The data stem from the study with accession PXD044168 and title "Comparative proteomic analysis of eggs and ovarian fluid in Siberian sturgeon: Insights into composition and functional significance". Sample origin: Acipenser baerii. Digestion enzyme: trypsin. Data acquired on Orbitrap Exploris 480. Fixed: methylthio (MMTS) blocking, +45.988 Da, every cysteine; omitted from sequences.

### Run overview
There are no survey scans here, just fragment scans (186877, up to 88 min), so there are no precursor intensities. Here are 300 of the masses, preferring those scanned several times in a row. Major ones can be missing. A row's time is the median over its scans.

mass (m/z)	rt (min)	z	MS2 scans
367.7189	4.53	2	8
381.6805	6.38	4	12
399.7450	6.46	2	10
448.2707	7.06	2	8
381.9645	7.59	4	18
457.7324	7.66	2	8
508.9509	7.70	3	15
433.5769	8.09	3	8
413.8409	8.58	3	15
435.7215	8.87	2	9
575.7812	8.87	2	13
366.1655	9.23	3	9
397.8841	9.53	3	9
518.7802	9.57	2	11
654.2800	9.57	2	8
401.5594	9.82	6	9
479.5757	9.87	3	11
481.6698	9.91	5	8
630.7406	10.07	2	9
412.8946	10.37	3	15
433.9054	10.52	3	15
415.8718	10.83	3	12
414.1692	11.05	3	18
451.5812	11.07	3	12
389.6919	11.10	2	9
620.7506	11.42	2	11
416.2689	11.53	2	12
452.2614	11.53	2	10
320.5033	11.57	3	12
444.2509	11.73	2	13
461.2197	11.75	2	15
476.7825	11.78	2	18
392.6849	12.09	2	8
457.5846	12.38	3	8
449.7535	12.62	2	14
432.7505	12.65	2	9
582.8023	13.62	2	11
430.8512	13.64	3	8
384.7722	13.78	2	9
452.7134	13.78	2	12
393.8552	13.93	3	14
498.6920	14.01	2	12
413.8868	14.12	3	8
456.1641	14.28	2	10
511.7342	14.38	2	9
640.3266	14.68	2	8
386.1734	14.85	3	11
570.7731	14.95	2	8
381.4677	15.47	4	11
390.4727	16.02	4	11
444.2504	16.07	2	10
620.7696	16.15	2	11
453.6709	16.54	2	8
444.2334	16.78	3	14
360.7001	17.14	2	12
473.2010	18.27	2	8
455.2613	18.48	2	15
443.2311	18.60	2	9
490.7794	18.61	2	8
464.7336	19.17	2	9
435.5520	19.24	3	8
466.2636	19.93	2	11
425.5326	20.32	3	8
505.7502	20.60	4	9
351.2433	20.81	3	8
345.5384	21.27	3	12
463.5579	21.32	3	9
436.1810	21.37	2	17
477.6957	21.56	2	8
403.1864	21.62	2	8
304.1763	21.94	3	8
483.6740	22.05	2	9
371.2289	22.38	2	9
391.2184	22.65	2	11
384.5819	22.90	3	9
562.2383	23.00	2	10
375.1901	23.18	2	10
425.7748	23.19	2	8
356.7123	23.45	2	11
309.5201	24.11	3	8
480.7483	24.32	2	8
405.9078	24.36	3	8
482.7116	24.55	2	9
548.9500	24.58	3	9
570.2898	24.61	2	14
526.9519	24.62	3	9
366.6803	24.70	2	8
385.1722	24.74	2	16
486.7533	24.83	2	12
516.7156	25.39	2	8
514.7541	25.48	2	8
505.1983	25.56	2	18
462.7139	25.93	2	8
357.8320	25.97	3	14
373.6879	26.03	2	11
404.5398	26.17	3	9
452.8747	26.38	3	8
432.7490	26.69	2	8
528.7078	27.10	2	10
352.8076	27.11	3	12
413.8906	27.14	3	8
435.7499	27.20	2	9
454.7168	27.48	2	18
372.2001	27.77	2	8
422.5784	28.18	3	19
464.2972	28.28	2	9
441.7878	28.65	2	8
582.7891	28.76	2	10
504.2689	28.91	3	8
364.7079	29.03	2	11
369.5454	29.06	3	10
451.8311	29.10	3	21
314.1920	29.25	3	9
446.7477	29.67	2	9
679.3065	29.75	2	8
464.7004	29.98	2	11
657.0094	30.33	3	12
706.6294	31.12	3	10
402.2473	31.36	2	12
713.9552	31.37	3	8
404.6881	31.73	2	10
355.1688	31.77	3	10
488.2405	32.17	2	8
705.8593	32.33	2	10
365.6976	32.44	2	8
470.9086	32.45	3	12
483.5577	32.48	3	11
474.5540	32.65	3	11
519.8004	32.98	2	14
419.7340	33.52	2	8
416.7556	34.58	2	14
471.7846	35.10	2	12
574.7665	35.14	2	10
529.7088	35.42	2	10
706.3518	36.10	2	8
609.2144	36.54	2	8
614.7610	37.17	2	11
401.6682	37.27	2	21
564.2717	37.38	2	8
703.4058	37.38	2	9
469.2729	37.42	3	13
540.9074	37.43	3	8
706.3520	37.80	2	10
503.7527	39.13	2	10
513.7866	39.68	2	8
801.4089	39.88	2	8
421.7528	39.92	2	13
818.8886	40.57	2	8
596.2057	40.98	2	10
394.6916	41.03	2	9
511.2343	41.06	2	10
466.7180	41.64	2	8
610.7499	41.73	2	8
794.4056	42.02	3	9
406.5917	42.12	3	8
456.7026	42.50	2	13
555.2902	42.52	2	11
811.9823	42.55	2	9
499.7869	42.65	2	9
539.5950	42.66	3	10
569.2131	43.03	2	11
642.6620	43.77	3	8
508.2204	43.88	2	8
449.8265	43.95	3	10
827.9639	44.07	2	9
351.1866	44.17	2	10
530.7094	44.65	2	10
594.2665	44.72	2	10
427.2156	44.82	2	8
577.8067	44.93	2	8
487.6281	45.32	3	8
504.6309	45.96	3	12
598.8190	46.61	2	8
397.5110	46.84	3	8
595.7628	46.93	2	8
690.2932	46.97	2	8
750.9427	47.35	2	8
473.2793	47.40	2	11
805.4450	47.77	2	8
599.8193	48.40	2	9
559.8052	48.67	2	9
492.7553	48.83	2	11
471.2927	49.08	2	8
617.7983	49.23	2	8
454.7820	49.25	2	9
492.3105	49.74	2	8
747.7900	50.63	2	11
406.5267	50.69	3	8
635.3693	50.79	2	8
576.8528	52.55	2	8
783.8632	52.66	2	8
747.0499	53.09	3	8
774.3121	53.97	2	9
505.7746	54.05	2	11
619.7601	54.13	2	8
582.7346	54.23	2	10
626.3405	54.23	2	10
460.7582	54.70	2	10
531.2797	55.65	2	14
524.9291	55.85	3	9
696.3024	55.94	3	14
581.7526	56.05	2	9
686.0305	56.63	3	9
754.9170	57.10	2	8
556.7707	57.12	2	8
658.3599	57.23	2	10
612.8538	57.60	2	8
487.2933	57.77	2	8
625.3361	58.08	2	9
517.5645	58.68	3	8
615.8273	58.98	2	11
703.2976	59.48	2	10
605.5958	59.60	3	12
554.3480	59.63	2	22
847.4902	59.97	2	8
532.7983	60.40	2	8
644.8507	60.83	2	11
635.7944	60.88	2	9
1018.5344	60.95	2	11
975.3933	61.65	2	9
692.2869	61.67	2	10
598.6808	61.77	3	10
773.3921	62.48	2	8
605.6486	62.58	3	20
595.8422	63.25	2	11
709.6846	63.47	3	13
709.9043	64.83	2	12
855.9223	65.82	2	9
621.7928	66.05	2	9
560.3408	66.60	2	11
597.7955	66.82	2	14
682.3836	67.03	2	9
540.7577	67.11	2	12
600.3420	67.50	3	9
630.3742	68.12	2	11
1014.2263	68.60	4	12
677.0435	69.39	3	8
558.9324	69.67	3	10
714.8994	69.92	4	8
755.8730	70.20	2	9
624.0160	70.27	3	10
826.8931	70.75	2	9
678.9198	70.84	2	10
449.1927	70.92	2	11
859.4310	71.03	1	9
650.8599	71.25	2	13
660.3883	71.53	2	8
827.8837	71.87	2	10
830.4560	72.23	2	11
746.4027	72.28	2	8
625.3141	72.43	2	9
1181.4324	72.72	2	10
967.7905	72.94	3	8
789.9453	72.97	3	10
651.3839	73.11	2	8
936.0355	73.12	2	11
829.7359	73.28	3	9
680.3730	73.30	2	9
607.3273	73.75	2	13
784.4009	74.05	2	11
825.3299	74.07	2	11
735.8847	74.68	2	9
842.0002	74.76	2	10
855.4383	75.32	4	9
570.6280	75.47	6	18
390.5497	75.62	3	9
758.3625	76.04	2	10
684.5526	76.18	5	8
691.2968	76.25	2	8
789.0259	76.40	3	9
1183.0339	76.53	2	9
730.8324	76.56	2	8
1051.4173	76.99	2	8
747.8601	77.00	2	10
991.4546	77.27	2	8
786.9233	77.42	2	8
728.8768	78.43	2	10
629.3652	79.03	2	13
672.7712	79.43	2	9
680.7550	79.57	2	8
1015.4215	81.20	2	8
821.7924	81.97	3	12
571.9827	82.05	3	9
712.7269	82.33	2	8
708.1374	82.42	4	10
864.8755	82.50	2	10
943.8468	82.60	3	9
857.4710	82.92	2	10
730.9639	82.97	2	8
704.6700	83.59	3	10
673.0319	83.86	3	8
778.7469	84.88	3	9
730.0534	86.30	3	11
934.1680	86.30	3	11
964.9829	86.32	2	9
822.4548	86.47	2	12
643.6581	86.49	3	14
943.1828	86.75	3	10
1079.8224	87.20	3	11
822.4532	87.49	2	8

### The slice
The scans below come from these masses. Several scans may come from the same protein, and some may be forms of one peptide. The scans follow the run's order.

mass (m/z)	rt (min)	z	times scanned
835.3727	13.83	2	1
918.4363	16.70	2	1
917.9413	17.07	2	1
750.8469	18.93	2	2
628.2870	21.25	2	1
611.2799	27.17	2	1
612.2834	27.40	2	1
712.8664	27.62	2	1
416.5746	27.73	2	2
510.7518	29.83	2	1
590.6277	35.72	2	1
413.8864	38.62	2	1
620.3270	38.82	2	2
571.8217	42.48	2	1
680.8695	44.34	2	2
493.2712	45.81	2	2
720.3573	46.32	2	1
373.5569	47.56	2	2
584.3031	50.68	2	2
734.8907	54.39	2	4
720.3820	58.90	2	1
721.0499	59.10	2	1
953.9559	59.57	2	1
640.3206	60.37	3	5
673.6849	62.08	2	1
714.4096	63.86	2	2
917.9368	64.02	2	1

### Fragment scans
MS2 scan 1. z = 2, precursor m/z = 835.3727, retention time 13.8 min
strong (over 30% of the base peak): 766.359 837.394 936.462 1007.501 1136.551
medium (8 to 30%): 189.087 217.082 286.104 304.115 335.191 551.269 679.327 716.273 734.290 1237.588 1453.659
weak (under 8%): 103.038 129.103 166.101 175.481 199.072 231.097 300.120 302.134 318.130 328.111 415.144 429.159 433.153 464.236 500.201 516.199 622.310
Assigned peaks:
  335.191 y3 +STK
  464.236 y4 +E
  551.269 y5 +S
  622.310 y6 +A
  679.327 y7 +G
  766.359 y8 +S
  837.394 y9 +A
  936.462 y10 +V
  1007.501 y11 +A
  1136.551 y12 +E
  1237.588 y13 +T
  1453.659 y15 +SE
  217.082 b2 +SE
  304.115 b3 +S
  433.153 b4 +E
  734.290 b7 +TEA
  129.103 y1-H2O
  199.072 b2-H2O
  286.104 b3-H2O
  415.144 b4-H2O
  516.199 b5-H2O
  716.273 b7-H2O
  189.087 a2
  231.097 int. ET
  300.120 int. SET-H2O
  302.134 int. TEA
  318.130 int. SET
Best hit: SESETEAVASGASESTK
P(correct): 0.99
Could also be: -

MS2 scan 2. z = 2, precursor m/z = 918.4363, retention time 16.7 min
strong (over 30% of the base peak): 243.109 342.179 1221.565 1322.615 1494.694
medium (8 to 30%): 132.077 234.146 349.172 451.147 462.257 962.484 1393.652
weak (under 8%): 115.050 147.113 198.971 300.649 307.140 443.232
Assigned peaks:
  147.113 y1 +K
  234.146 y2 +S
  349.172 y3 +N[Deamidated]
  462.257 y4 +I
  962.484 y9
  1221.565 y12 +GSD
  1322.615 y13 +T
  1393.652 y14 +A
  1494.694 y15 +T
  243.109 b2 +NQ
  342.179 b3 +V
  443.232 b4 +T
Best hit: NQVTATGSDGSEQVIN[Deamidated]SK
P(correct): 0.99
Could also be: -

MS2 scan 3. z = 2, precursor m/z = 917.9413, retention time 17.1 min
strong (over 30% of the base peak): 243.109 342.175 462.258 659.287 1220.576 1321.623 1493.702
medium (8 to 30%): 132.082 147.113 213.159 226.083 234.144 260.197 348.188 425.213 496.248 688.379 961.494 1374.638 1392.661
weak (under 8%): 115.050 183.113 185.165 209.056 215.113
Compared with scan 2, the neutral mass is about 0.99 Da lighter. Recurring here: scan 2's b2, b3, y1 and y2. Moved by the same mass: that scan's y3 to 348.188, y9 to 961.494, y12 to 1220.576, y13 to 1321.623, y14 to 1392.661.
Assigned peaks:
  147.113 y1 +K
  234.144 y2 +S
  348.188 y3 +N
  961.494 y9
  1220.576 y12 +GSD
  1321.623 y13 +T
  1392.661 y14 +A
  1493.702 y15 +T
  243.109 b2 +NQ
  342.175 b3 +V
  226.083 b2-NH3
  425.213 b4-H2O
  496.248 b5-H2O
  215.113 a2
  185.165 int. VI-CO
  213.159 int. VI
Best hit: NQVTATGSDGSEQVINSK
P(correct): 0.99
Could also be: -

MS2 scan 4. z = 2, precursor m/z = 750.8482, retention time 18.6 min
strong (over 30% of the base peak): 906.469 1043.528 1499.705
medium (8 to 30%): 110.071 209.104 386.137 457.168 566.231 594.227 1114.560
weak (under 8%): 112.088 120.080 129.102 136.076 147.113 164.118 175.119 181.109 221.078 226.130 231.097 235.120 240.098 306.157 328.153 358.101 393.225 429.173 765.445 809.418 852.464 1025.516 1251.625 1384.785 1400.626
Assigned peaks:
  175.119 y1 +R
  393.225 y3 +AF
  809.418 y7
  906.469 y8 +P
  1043.528 y9 +H
  1114.560 y10 +A
  1251.625 y11 +H
  1400.626 y12 +C
  386.137 b3 +VCH
  457.168 b4 +A
  594.227 b5 +H
  1025.516 y9-H2O
  221.078 a2
  429.173 a4
  566.231 a5
  181.109 int. HA-CO
  209.104 int. HA
  235.120 int. HP
  306.157 int. AHP
  358.101 int. CHA
  110.071 imm(H)
  112.088 imm(R-NH3)
  120.080 imm(F)
Best hit: VCHAHPTVSEAFR selected as M+1
P(correct): 0.99
Could also be: -

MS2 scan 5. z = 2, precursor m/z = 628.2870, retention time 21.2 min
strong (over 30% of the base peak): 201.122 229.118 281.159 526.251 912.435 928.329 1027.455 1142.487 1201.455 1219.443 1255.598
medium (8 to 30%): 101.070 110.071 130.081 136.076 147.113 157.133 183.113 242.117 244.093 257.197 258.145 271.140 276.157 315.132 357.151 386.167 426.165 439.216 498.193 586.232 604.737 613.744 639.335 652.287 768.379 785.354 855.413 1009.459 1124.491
Assigned peaks:
  147.113 y1 +K
  276.157 y2 +E
  439.216 y3 +Y
  526.251 y4 +S
  639.335 y5 +I
  768.379 y6 +E
  855.413 y7 +S
  912.435 y8 +G
  1027.455 y9 +D
  1142.487 y10 +D
  229.118 b2 +LD
  258.145 y2-H2O
  1009.459 y9-H2O
  1124.491 y10-H2O
  201.122 a2
  136.076 imm(Y)
Best hit: LDDGSEISYEK
P(correct): 0.99
Could also be: -

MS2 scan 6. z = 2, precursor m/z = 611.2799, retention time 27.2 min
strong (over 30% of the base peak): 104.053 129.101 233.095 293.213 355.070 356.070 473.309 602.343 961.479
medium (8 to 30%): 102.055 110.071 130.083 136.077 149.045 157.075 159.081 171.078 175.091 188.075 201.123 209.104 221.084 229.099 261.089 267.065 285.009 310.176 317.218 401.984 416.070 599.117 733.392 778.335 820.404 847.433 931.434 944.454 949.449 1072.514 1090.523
Assigned peaks:
  317.218 y3 +GLK
  473.309 y5 +GV
  602.343 y6 +E
  733.392 y7 +M
  847.433 y8 +N
  961.479 y9 +N
  1090.523 y10 +E
  261.089 b2 +ME
  129.101 y1-H2O
  944.454 y9-NH3
  1072.514 y10-H2O
  233.095 a2
  102.055 imm(E)
  104.053 imm(M)
Best hit: MENNMEGVGLK
P(correct): 0.90
Could also be: -

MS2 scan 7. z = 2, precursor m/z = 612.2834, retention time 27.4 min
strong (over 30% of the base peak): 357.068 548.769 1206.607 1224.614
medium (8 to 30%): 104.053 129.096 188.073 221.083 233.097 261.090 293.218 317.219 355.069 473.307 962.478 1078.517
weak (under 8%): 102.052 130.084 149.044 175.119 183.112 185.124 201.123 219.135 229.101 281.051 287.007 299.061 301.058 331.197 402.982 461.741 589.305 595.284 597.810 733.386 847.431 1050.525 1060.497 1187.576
Assigned peaks:
  317.219 y3 +GLK
  473.307 y5 +GV
  733.386 y7 +ME
  847.431 y8 +N
  261.090 b2 +ME
  233.097 a2
  104.053 imm(M)
Best hit: MENNMEGVGLK selected as M+2
P(correct): 0.75
Could also be: -

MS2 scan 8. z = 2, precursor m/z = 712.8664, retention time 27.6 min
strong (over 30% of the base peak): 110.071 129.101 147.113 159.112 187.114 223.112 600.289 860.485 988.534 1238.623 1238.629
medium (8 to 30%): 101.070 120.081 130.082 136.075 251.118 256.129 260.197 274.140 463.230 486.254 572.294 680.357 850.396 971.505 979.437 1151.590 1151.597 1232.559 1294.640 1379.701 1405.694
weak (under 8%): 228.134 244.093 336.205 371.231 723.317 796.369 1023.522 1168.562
Assigned peaks:
  147.113 y1 +K
  260.197 y2 +I
  988.534 y8
  1151.597 y9 +Y
  1238.629 y10 +S
  274.140 b3 +SVS
  129.101 y1-H2O
  371.231 y3-H2O
  971.505 y8-NH3
  486.254 y8-NH3^2
  256.129 b3-H2O
  159.112 a2
  244.093 int. QD
  101.070 imm(Q)
  136.075 imm(Y)
Best hit: SVSYQDDKLEIK
P(correct): 0.98
Could also be: -

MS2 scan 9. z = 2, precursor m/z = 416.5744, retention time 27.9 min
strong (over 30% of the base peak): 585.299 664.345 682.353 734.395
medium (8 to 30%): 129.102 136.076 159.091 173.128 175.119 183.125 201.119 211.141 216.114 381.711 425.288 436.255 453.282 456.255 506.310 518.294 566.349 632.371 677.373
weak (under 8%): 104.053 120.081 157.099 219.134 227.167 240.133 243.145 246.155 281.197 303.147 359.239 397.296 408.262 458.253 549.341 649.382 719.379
Assigned peaks: no ion series assigned
Best hit: no confident match

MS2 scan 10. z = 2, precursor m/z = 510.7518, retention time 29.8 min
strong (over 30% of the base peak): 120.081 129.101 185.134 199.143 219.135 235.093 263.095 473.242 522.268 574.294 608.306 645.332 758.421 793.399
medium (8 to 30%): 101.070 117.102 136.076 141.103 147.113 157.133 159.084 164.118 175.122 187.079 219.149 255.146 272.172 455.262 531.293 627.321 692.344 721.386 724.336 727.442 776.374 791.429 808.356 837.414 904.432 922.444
Assigned peaks:
  175.122 y1 +R
  272.172 y2 +P
  473.242 y5 +GGS
  574.294 y6 +T
  645.332 y7 +A
  758.421 y8 +I
  255.146 y2-NH3
  627.321 y7-H2O
  235.093 a2
Best hit: CLIATGGSPR
P(correct): 0.99
Could also be: -

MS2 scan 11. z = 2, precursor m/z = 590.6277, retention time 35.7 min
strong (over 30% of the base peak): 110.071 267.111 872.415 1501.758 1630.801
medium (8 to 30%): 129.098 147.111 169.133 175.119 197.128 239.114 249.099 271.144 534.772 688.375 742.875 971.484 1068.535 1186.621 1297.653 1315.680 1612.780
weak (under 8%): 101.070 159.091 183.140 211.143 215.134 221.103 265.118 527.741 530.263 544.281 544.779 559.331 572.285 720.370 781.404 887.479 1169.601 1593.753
Assigned peaks: no ion series assigned
Best hit: none found

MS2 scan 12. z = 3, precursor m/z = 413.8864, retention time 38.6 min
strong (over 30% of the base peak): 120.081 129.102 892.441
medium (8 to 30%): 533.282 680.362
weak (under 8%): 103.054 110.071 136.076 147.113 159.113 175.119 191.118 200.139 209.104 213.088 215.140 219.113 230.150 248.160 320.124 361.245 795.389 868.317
Assigned peaks:
  147.113 y1 +K
  248.160 y2 +T
  361.245 y3 +L
  680.362 y6 +FGD
  795.389 y7 +D
  892.441 y8 +P
  219.113 b2 +FA
  129.102 y1-H2O
  230.150 y2-H2O
  191.118 a2
  200.139 int. AK
  213.088 int. PD
  215.140 int. LT
  320.124 int. DFG
  120.081 imm(F)
Best hit: FAKPDFGDLTK selected as M+1
P(correct): 0.99
Could also be: -

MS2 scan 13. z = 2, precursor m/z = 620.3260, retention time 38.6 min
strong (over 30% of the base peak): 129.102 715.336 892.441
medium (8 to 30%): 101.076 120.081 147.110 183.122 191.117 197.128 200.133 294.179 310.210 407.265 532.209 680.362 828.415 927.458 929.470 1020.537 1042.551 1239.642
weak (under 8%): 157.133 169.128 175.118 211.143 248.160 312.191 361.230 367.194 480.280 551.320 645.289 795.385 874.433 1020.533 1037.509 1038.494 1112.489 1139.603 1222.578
Assigned peaks:
  147.110 y1 +K
  248.160 y2 +T
  680.362 y6
  795.385 y7 +D
  892.441 y8 +P
  1020.537 y9 +K
  129.102 y1-H2O
  874.433 y8-H2O
  191.117 a2
  645.289 int. PDFGDL
  120.081 imm(F)
Best hit: FAKPDFGDLTK selected as M+1
P(correct): 0.99
Could also be: -

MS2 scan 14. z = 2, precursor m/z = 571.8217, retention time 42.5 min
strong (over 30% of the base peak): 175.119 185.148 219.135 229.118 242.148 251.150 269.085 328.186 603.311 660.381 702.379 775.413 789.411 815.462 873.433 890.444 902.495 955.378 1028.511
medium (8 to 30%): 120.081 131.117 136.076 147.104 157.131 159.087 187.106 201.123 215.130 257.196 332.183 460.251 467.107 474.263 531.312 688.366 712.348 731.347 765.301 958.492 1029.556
Assigned peaks:
  474.263 y6
  603.311 y7 +E
  702.379 y8 +V
  815.462 y9 +L
  1029.556 y11 +DV
  229.118 b2 +ID
  328.186 b3 +V
  187.106 y2-NH3
  201.123 a2
Best hit: IDVLVEAAAGGK
P(correct): 0.95
Could also be: -

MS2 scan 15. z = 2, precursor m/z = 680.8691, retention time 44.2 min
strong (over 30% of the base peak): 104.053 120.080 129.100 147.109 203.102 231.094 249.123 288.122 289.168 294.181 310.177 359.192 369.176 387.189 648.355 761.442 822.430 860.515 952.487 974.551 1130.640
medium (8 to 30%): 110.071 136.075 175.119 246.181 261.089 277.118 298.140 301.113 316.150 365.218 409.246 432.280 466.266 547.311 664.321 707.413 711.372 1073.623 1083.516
Assigned peaks:
  246.181 y2 +VK
  432.280 y4 +SV
  547.311 y5 +D
  648.355 y6 +T
  761.442 y7 +L
  860.515 y8 +V
  974.551 y9 +N
  1073.623 y10 +V
  1130.640 y11 +G
  231.094 b2 +TE
  288.122 b3 +G
  387.189 b4 +V
  369.176 b4-H2O
  203.102 a2
  359.192 a4
Best hit: TEGVNVLTDSVVK
P(correct): 0.99
Could also be: -

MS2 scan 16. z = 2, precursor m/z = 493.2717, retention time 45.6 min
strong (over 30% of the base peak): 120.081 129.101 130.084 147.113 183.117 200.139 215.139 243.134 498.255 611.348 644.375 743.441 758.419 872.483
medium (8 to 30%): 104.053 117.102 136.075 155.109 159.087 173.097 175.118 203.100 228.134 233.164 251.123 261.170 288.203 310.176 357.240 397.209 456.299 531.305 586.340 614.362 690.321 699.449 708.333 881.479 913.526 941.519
Assigned peaks:
  147.113 y1 +K
  310.176 y2 +Y
  397.209 y3 +S
  498.255 y4 +T
  611.348 y5 +I
  758.419 y6 +F
  228.134 b2 +NL
  130.084 y1-NH3
  200.139 a2
  215.139 int. IT
  120.081 imm(F)
  136.075 imm(Y)
Best hit: NLFITSYK
P(correct): 0.99
Could also be: -

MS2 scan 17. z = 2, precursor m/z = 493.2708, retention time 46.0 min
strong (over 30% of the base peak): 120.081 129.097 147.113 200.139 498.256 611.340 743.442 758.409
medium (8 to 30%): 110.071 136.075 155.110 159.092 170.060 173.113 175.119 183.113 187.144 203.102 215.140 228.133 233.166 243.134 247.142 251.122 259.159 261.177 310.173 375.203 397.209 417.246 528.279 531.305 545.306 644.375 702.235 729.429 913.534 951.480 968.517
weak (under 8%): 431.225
The same precursor as scan 16 and at about the same time. Shared peaks include that scan's b2, y1, y2, y3, y4, y5 and y6.
Assigned peaks:
  147.113 y1 +K
  310.173 y2 +Y
  397.209 y3 +S
  498.256 y4 +T
  611.340 y5 +I
  758.409 y6 +F
  228.133 b2 +NL
  375.203 b3 +F
  200.139 a2
  187.144 int. IT-CO
  215.140 int. IT
  120.081 imm(F)
  136.075 imm(Y)
Best hit: NLFITSYK
P(correct): 0.99
Could also be: -

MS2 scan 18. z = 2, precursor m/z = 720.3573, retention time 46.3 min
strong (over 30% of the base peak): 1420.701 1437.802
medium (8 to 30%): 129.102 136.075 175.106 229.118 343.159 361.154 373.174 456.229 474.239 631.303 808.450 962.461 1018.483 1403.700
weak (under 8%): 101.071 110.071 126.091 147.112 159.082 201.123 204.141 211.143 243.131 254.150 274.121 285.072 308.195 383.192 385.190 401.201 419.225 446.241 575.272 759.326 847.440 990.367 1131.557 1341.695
Assigned peaks: no ion series assigned
Best hit: no peptide assigned

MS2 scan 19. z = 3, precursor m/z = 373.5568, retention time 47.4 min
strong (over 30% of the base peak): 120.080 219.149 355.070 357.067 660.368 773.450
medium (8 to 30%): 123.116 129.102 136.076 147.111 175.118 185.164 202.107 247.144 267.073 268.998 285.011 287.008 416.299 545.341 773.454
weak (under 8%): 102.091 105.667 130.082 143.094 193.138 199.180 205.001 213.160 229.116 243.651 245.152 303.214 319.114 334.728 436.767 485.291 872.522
Assigned peaks:
  175.118 y1 +R
  303.214 y2 +K
  416.299 y3 +L
  545.341 y4 +E
  660.368 y5 +D
  773.450 y6 +L
  872.522 y7 +V
  436.767 y7^2
  247.144 b2 +VF
  219.149 a2
  185.164 int. VL-CO
  213.160 int. VL
  229.116 int. LD
  120.080 imm(F)
Best hit: VFVLDELKR
P(correct): 0.99
Could also be: -

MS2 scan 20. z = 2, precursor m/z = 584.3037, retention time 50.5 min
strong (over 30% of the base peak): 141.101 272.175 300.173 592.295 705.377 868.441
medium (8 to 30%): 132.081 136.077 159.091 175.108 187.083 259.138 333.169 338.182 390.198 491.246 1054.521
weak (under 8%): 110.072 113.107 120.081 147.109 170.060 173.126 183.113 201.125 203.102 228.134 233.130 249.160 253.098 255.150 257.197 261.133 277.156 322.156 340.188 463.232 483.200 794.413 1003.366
Assigned peaks:
  390.198 y4
  491.246 y5 +T
  592.295 y6 +T
  705.377 y7 +L
  868.441 y8 +Y
  1054.521 y9 +W
  300.173 b2 +LW
  463.232 b3 +Y
  272.175 a2
  175.108 int. TT-CO
  203.102 int. TT
  249.160 int. YL-CO
  277.156 int. YL
  136.077 imm(Y)
  159.091 imm(W)
Best hit: LWYLTTGGEK
P(correct): 0.99
Could also be: -

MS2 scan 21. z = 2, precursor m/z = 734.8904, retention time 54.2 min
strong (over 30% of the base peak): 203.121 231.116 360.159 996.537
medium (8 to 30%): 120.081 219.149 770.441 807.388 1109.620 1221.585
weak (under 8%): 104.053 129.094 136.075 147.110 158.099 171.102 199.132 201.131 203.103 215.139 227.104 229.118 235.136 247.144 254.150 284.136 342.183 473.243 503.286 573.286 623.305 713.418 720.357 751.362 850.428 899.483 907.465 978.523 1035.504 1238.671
Assigned peaks:
  503.286 y4
  713.418 y6 +PL
  770.441 y7 +G
  899.483 y8 +E
  996.537 y9 +P
  1109.620 y10 +L
  1238.671 y11 +E
  231.116 b2 +MV
  360.159 b3 +E
  473.243 b4 +L
  978.523 y9-H2O
  203.121 a2
  227.104 int. PE
  229.118 int. VE
  623.305 int. PEGPLE
  104.053 imm(M)
Best hit: MVELPEGPLEQVK
P(correct): 0.99
Could also be: -

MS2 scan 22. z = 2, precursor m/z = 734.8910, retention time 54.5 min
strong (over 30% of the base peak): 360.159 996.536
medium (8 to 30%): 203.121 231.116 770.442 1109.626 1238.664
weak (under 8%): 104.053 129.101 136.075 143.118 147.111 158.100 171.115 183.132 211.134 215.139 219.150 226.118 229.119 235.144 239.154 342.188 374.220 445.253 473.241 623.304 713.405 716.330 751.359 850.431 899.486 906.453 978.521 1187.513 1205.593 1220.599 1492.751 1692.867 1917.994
The same precursor as scan 21 and at about the same time. The peaks in common include that scan's b2, b3, b4, y7, y8, y9, y10 and y11.
Assigned peaks:
  147.111 y1 +K
  770.442 y7
  899.486 y8 +E
  996.536 y9 +P
  1109.626 y10 +L
  1238.664 y11 +E
  231.116 b2 +MV
  360.159 b3 +E
  473.241 b4 +L
  129.101 y1-H2O
  978.521 y9-H2O
  1205.593 b11-H2O
  203.121 a2
  229.119 int. VE
  623.304 int. PEGPLE
  104.053 imm(M)
Best hit: MVELPEGPLEQVK
P(correct): 0.99
Could also be: -

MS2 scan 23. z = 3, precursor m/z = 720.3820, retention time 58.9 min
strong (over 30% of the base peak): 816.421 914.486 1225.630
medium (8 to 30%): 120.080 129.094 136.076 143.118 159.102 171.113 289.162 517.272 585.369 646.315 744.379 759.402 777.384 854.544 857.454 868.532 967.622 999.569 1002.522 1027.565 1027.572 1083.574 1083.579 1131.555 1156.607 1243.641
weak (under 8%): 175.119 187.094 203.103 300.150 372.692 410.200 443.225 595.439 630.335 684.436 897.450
Assigned peaks:
  175.119 y1 +R
  289.162 y2 +N
  517.272 y4 +LD
  646.315 y5 +E
  759.402 y6 +I
  816.421 y7 +G
  1002.522 y9 +SV
  1131.555 y10 +E
  630.335 b5
  744.379 b6 +N
  372.692 b6^2
  857.454 b7 +L
  914.486 b8 +G
  1027.565 b9 +L
  1156.607 b10 +E
  1243.641 b11 +S
  897.450 b8-NH3
  1225.630 b11-H2O
  999.569 a9
  143.118 int. LG-CO
  171.113 int. LG
  120.080 imm(F)
Best hit: RPFTQNLGLESVGIELDNR selected as M+1
P(correct): 0.99
Could also be: -

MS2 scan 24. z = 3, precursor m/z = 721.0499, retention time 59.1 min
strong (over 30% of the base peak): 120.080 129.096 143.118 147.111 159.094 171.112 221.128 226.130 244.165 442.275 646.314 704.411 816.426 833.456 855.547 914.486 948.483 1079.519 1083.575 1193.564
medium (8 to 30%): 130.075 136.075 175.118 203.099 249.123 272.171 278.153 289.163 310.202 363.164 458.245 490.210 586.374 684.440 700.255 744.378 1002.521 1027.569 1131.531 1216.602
Assigned peaks:
  175.118 y1 +R
  289.163 y2 +N
  646.314 y5 +ELD
  816.426 y7 +GI
  458.245 y8^2 +V
  1002.521 y9 +S
  744.378 b6
  914.486 b8 +LG
  1027.569 b9 +L
  120.080 imm(F)
Best hit: RPFTQNLGLESVGIELDNR selected as M+3
P(correct): 0.99
Could also be: -

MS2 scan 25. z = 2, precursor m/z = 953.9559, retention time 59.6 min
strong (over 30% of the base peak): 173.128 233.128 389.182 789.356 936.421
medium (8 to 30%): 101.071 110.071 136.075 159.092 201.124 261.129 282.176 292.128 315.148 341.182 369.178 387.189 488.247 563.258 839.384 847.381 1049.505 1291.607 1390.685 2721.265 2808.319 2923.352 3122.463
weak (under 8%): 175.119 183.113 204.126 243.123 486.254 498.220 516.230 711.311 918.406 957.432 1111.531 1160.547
Assigned peaks:
  563.258 y6
  789.356 y8 +PE
  936.421 y9 +F
  1049.505 y10 +L
  1291.607 y12 +NQ
  1390.685 y13 +V
  387.189 b4
  516.230 b5 +E
  918.406 y9-H2O
  1160.547 y11-NH3
  369.178 b4-H2O
  498.220 b5-H2O
  839.384 b8-H2O
  101.071 imm(Q)
Best hit: ESGLEVNQLFPEGGNMGK selected as M+1
P(correct): 0.90
Could also be: -

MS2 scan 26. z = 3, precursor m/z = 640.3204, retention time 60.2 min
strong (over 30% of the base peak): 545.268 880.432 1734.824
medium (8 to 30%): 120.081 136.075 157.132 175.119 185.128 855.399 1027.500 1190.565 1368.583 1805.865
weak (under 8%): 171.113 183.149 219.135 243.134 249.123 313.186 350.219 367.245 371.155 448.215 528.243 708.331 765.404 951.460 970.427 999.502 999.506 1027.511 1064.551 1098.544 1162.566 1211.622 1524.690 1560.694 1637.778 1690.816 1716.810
Assigned peaks:
  175.119 y1 +R
  448.215 y4 +GTD
  545.268 y5 +P
  708.331 y6 +Y
  855.399 y7 +F
  970.427 y8 +D
  1368.583 y11 +PWD
  1524.690 y12 +R
  1637.778 y13 +L
  1734.824 y14 +P
  1805.865 y15 +A
  185.128 b2 +IA
  1064.551 b9
  1211.622 b10 +F
  528.243 y5-NH3
  1716.810 y14-H2O
  157.132 a2
  367.245 int. PLR
  371.155 int. PGTD
  765.404 int. PLRPWD
  120.081 imm(F)
  136.075 imm(Y)
Best hit: IAPLRPWDDFYPGTDR
P(correct): 0.99
Could also be: -

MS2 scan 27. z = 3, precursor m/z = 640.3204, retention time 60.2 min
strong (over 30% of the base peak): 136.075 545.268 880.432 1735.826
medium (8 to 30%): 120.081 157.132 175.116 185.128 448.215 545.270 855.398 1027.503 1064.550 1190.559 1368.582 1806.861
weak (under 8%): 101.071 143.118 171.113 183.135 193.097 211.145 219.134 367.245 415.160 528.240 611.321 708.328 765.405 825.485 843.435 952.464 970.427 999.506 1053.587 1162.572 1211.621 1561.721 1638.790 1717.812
Same precursor as scan 26 and at about the same time. The peaks in common include that scan's b10, y1, y4, y5, y6, y7, y8 and y11.
Assigned peaks:
  175.116 y1 +R
  448.215 y4 +GTD
  545.268 y5 +P
  708.328 y6 +Y
  855.398 y7 +F
  970.427 y8 +D
  1368.582 y11 +PWD
  185.128 b2 +IA
  1064.550 b9
  1211.621 b10 +F
  528.240 y5-NH3
  157.132 a2
  211.145 int. PL
  367.245 int. PLR
  765.405 int. PLRPWD
  120.081 imm(F)
  136.075 imm(Y)
Best hit: IAPLRPWDDFYPGTDR
P(correct): 0.99
Could also be: -

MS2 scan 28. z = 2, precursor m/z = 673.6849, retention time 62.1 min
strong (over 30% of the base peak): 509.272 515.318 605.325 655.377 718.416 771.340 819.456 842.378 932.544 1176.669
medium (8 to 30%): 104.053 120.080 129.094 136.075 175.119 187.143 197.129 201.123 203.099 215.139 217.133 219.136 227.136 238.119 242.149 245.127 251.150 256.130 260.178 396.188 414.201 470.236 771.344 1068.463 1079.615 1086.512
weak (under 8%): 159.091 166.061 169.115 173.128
Assigned peaks: no ion series assigned
Best hit: unidentified
Seems to contain ions of: IHYENNAPFLTITDITR, charge 3, m/z 673.35; its peaks: y1 175.119, b2 251.150, y5 605.325, b6 771.340, y7 819.456, b7 842.378, y8 932.544, y9 1079.615, y10 1176.669

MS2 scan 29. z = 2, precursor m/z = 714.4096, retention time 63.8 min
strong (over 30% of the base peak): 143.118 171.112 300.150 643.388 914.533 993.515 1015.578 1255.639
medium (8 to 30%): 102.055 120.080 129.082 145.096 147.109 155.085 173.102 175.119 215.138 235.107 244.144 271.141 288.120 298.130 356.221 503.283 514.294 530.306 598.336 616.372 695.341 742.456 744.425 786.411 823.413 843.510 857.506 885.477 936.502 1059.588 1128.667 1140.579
Assigned peaks:
  503.283 y4
  616.372 y5 +L
  744.425 y6 +Q
  857.506 y7 +L
  914.533 y8 +G
  1015.578 y9 +T
  1128.667 y10 +I
  171.112 b2 +GI
  300.150 b3 +E
  514.294 b5 +IT
  143.118 a2
  215.138 int. IT
  356.221 int. IEI
  102.055 imm(E)
Best hit: GIEITGLQLNLEK
P(correct): 0.99
Could also be: -

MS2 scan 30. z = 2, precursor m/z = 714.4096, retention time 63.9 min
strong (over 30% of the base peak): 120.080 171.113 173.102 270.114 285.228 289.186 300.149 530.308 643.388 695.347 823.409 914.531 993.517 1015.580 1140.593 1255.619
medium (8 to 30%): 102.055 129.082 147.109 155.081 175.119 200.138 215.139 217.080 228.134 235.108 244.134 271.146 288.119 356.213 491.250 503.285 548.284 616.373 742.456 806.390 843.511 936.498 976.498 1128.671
The same precursor as scan 29 and at about the same time. The peaks in common include that scan's b2, y4, y5, y8, y9 and y10.
Assigned peaks:
  503.285 y4
  616.373 y5 +L
  914.531 y8 +GLQ
  1015.580 y9 +T
  1128.671 y10 +I
  171.113 b2 +GI
  102.055 imm(E)
Best hit: GIEITGLQLNLEK
P(correct): 0.99
Could also be: -

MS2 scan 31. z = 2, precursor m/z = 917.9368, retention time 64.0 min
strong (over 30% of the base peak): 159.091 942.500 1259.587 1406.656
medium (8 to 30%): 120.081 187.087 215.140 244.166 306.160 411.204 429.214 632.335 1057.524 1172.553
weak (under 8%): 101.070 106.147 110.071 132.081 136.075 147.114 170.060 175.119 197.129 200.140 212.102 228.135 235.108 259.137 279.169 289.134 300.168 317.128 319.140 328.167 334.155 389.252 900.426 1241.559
Assigned peaks:
  175.119 y1 +R
  389.252 y3 +TL
  632.335 y5 +NE
  942.500 y8 +PNV
  1057.524 y9 +D
  1172.553 y10 +D
  1259.587 y11 +S
  1406.656 y12 +F
  429.214 b3 +ELW
  411.204 b3-H2O
  215.140 a2
  212.102 int. PN
  235.108 int. FS
  300.168 int. LW
  306.160 int. WF-CO
  334.155 int. WF
  120.081 imm(F)
  159.091 imm(W)
Best hit: ELWFSDDPNVNETLR
P(correct): 0.99
Could also be: -

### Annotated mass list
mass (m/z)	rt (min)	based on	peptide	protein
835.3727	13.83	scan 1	SESETEAVASGASESTK	AIFM1
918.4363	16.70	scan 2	NQVTATGSDGSEQVIN[Deamidated]SK	Dihydrolipoyl dehydrogenase (A0A662YY45)
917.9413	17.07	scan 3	NQVTATGSDGSEQVINSK	Dihydrolipoyl dehydrogenase (A0A662YY45)
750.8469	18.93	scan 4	VCHAHPTVSEAFR selected as M+1	Dihydrolipoyl dehydrogenase (A0A662YY45)
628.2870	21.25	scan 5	LDDGSEISYEK	AIFM1
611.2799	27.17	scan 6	MENNMEGVGLK	ARL6IP5
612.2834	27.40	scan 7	MENNMEGVGLK selected as M+2 (uncertain)	ARL6IP5, if the peptide is right
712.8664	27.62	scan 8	SVSYQDDKLEIK	AIFM1
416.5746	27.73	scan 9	unassigned	-
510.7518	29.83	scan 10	CLIATGGSPR	AIFM1
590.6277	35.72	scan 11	unassigned	-
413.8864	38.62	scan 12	FAKPDFGDLTK selected as M+1	ARL6IP5
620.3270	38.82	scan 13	FAKPDFGDLTK selected as M+1	ARL6IP5
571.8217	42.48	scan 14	IDVLVEAAAGGK	Dihydrolipoyl dehydrogenase (A0A662YY45)
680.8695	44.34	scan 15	TEGVNVLTDSVVK	AIFM1
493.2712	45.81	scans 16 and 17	NLFITSYK	Uncharacterized protein (A0AAD8G467)
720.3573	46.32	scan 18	unassigned	-
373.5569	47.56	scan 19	VFVLDELKR	Uncharacterized protein (A0AAD8G467)
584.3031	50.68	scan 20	LWYLTTGGEK	Uncharacterized protein (A0AAD8G467)
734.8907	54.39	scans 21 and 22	MVELPEGPLEQVK	Uncharacterized protein (A0AAD8G467)
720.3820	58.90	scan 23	RPFTQNLGLESVGIELDNR selected as M+1	Dihydrolipoyl dehydrogenase (A0A662YY45)
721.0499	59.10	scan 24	RPFTQNLGLESVGIELDNR selected as M+3	Dihydrolipoyl dehydrogenase (A0A662YY45)
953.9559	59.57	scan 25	ESGLEVNQLFPEGGNMGK selected as M+1	AIFM1
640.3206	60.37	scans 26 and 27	IAPLRPWDDFYPGTDR	ARL6IP5
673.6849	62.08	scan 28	unassigned	-
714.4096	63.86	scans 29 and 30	GIEITGLQLNLEK	Dihydrolipoyl dehydrogenase (A0A662YY45)
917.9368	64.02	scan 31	ELWFSDDPNVNETLR	AIFM1

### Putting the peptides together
- Scans 1, 5, 8, 10, 15, 25 and 31: 7 peptides of Apoptosis-inducing factor 1, mitochondrial (AIFM1, A0AAD8G4E1, Acipenser oxyrinchus). These scans cover residues 200-214, 267-287, 347-364, 380-404 and 552-568 of its 635 residues.
- Scans 2, 3, 4, 14, 23, 24, 29 and 30: 5 peptides of Dihydrolipoyl dehydrogenase (EOD39_5966, A0A662YY45, Acipenser ruthenus). These scans cover residues 100-112, 150-167, 279-290, 306-324 and 473-485 of its 499 residues.
- Scans 6, 12, 13, 26 and 27: 3 peptides of PRA1 family protein (ARL6IP5, A0AAD8CFD0, Acipenser oxyrinchus). These scans cover residues 6-32 and 149-159 of its 190 residues. Scan 7 may belong here too.
- Scans 16, 17, 19, 20, 21 and 22: 4 peptides of Uncharacterized protein (AOXY_G11032, A0AAD8G467, Acipenser oxyrinchus). These scans cover residues 592-600, 688-700, 730-737 and 752-761 of its 1102 residues.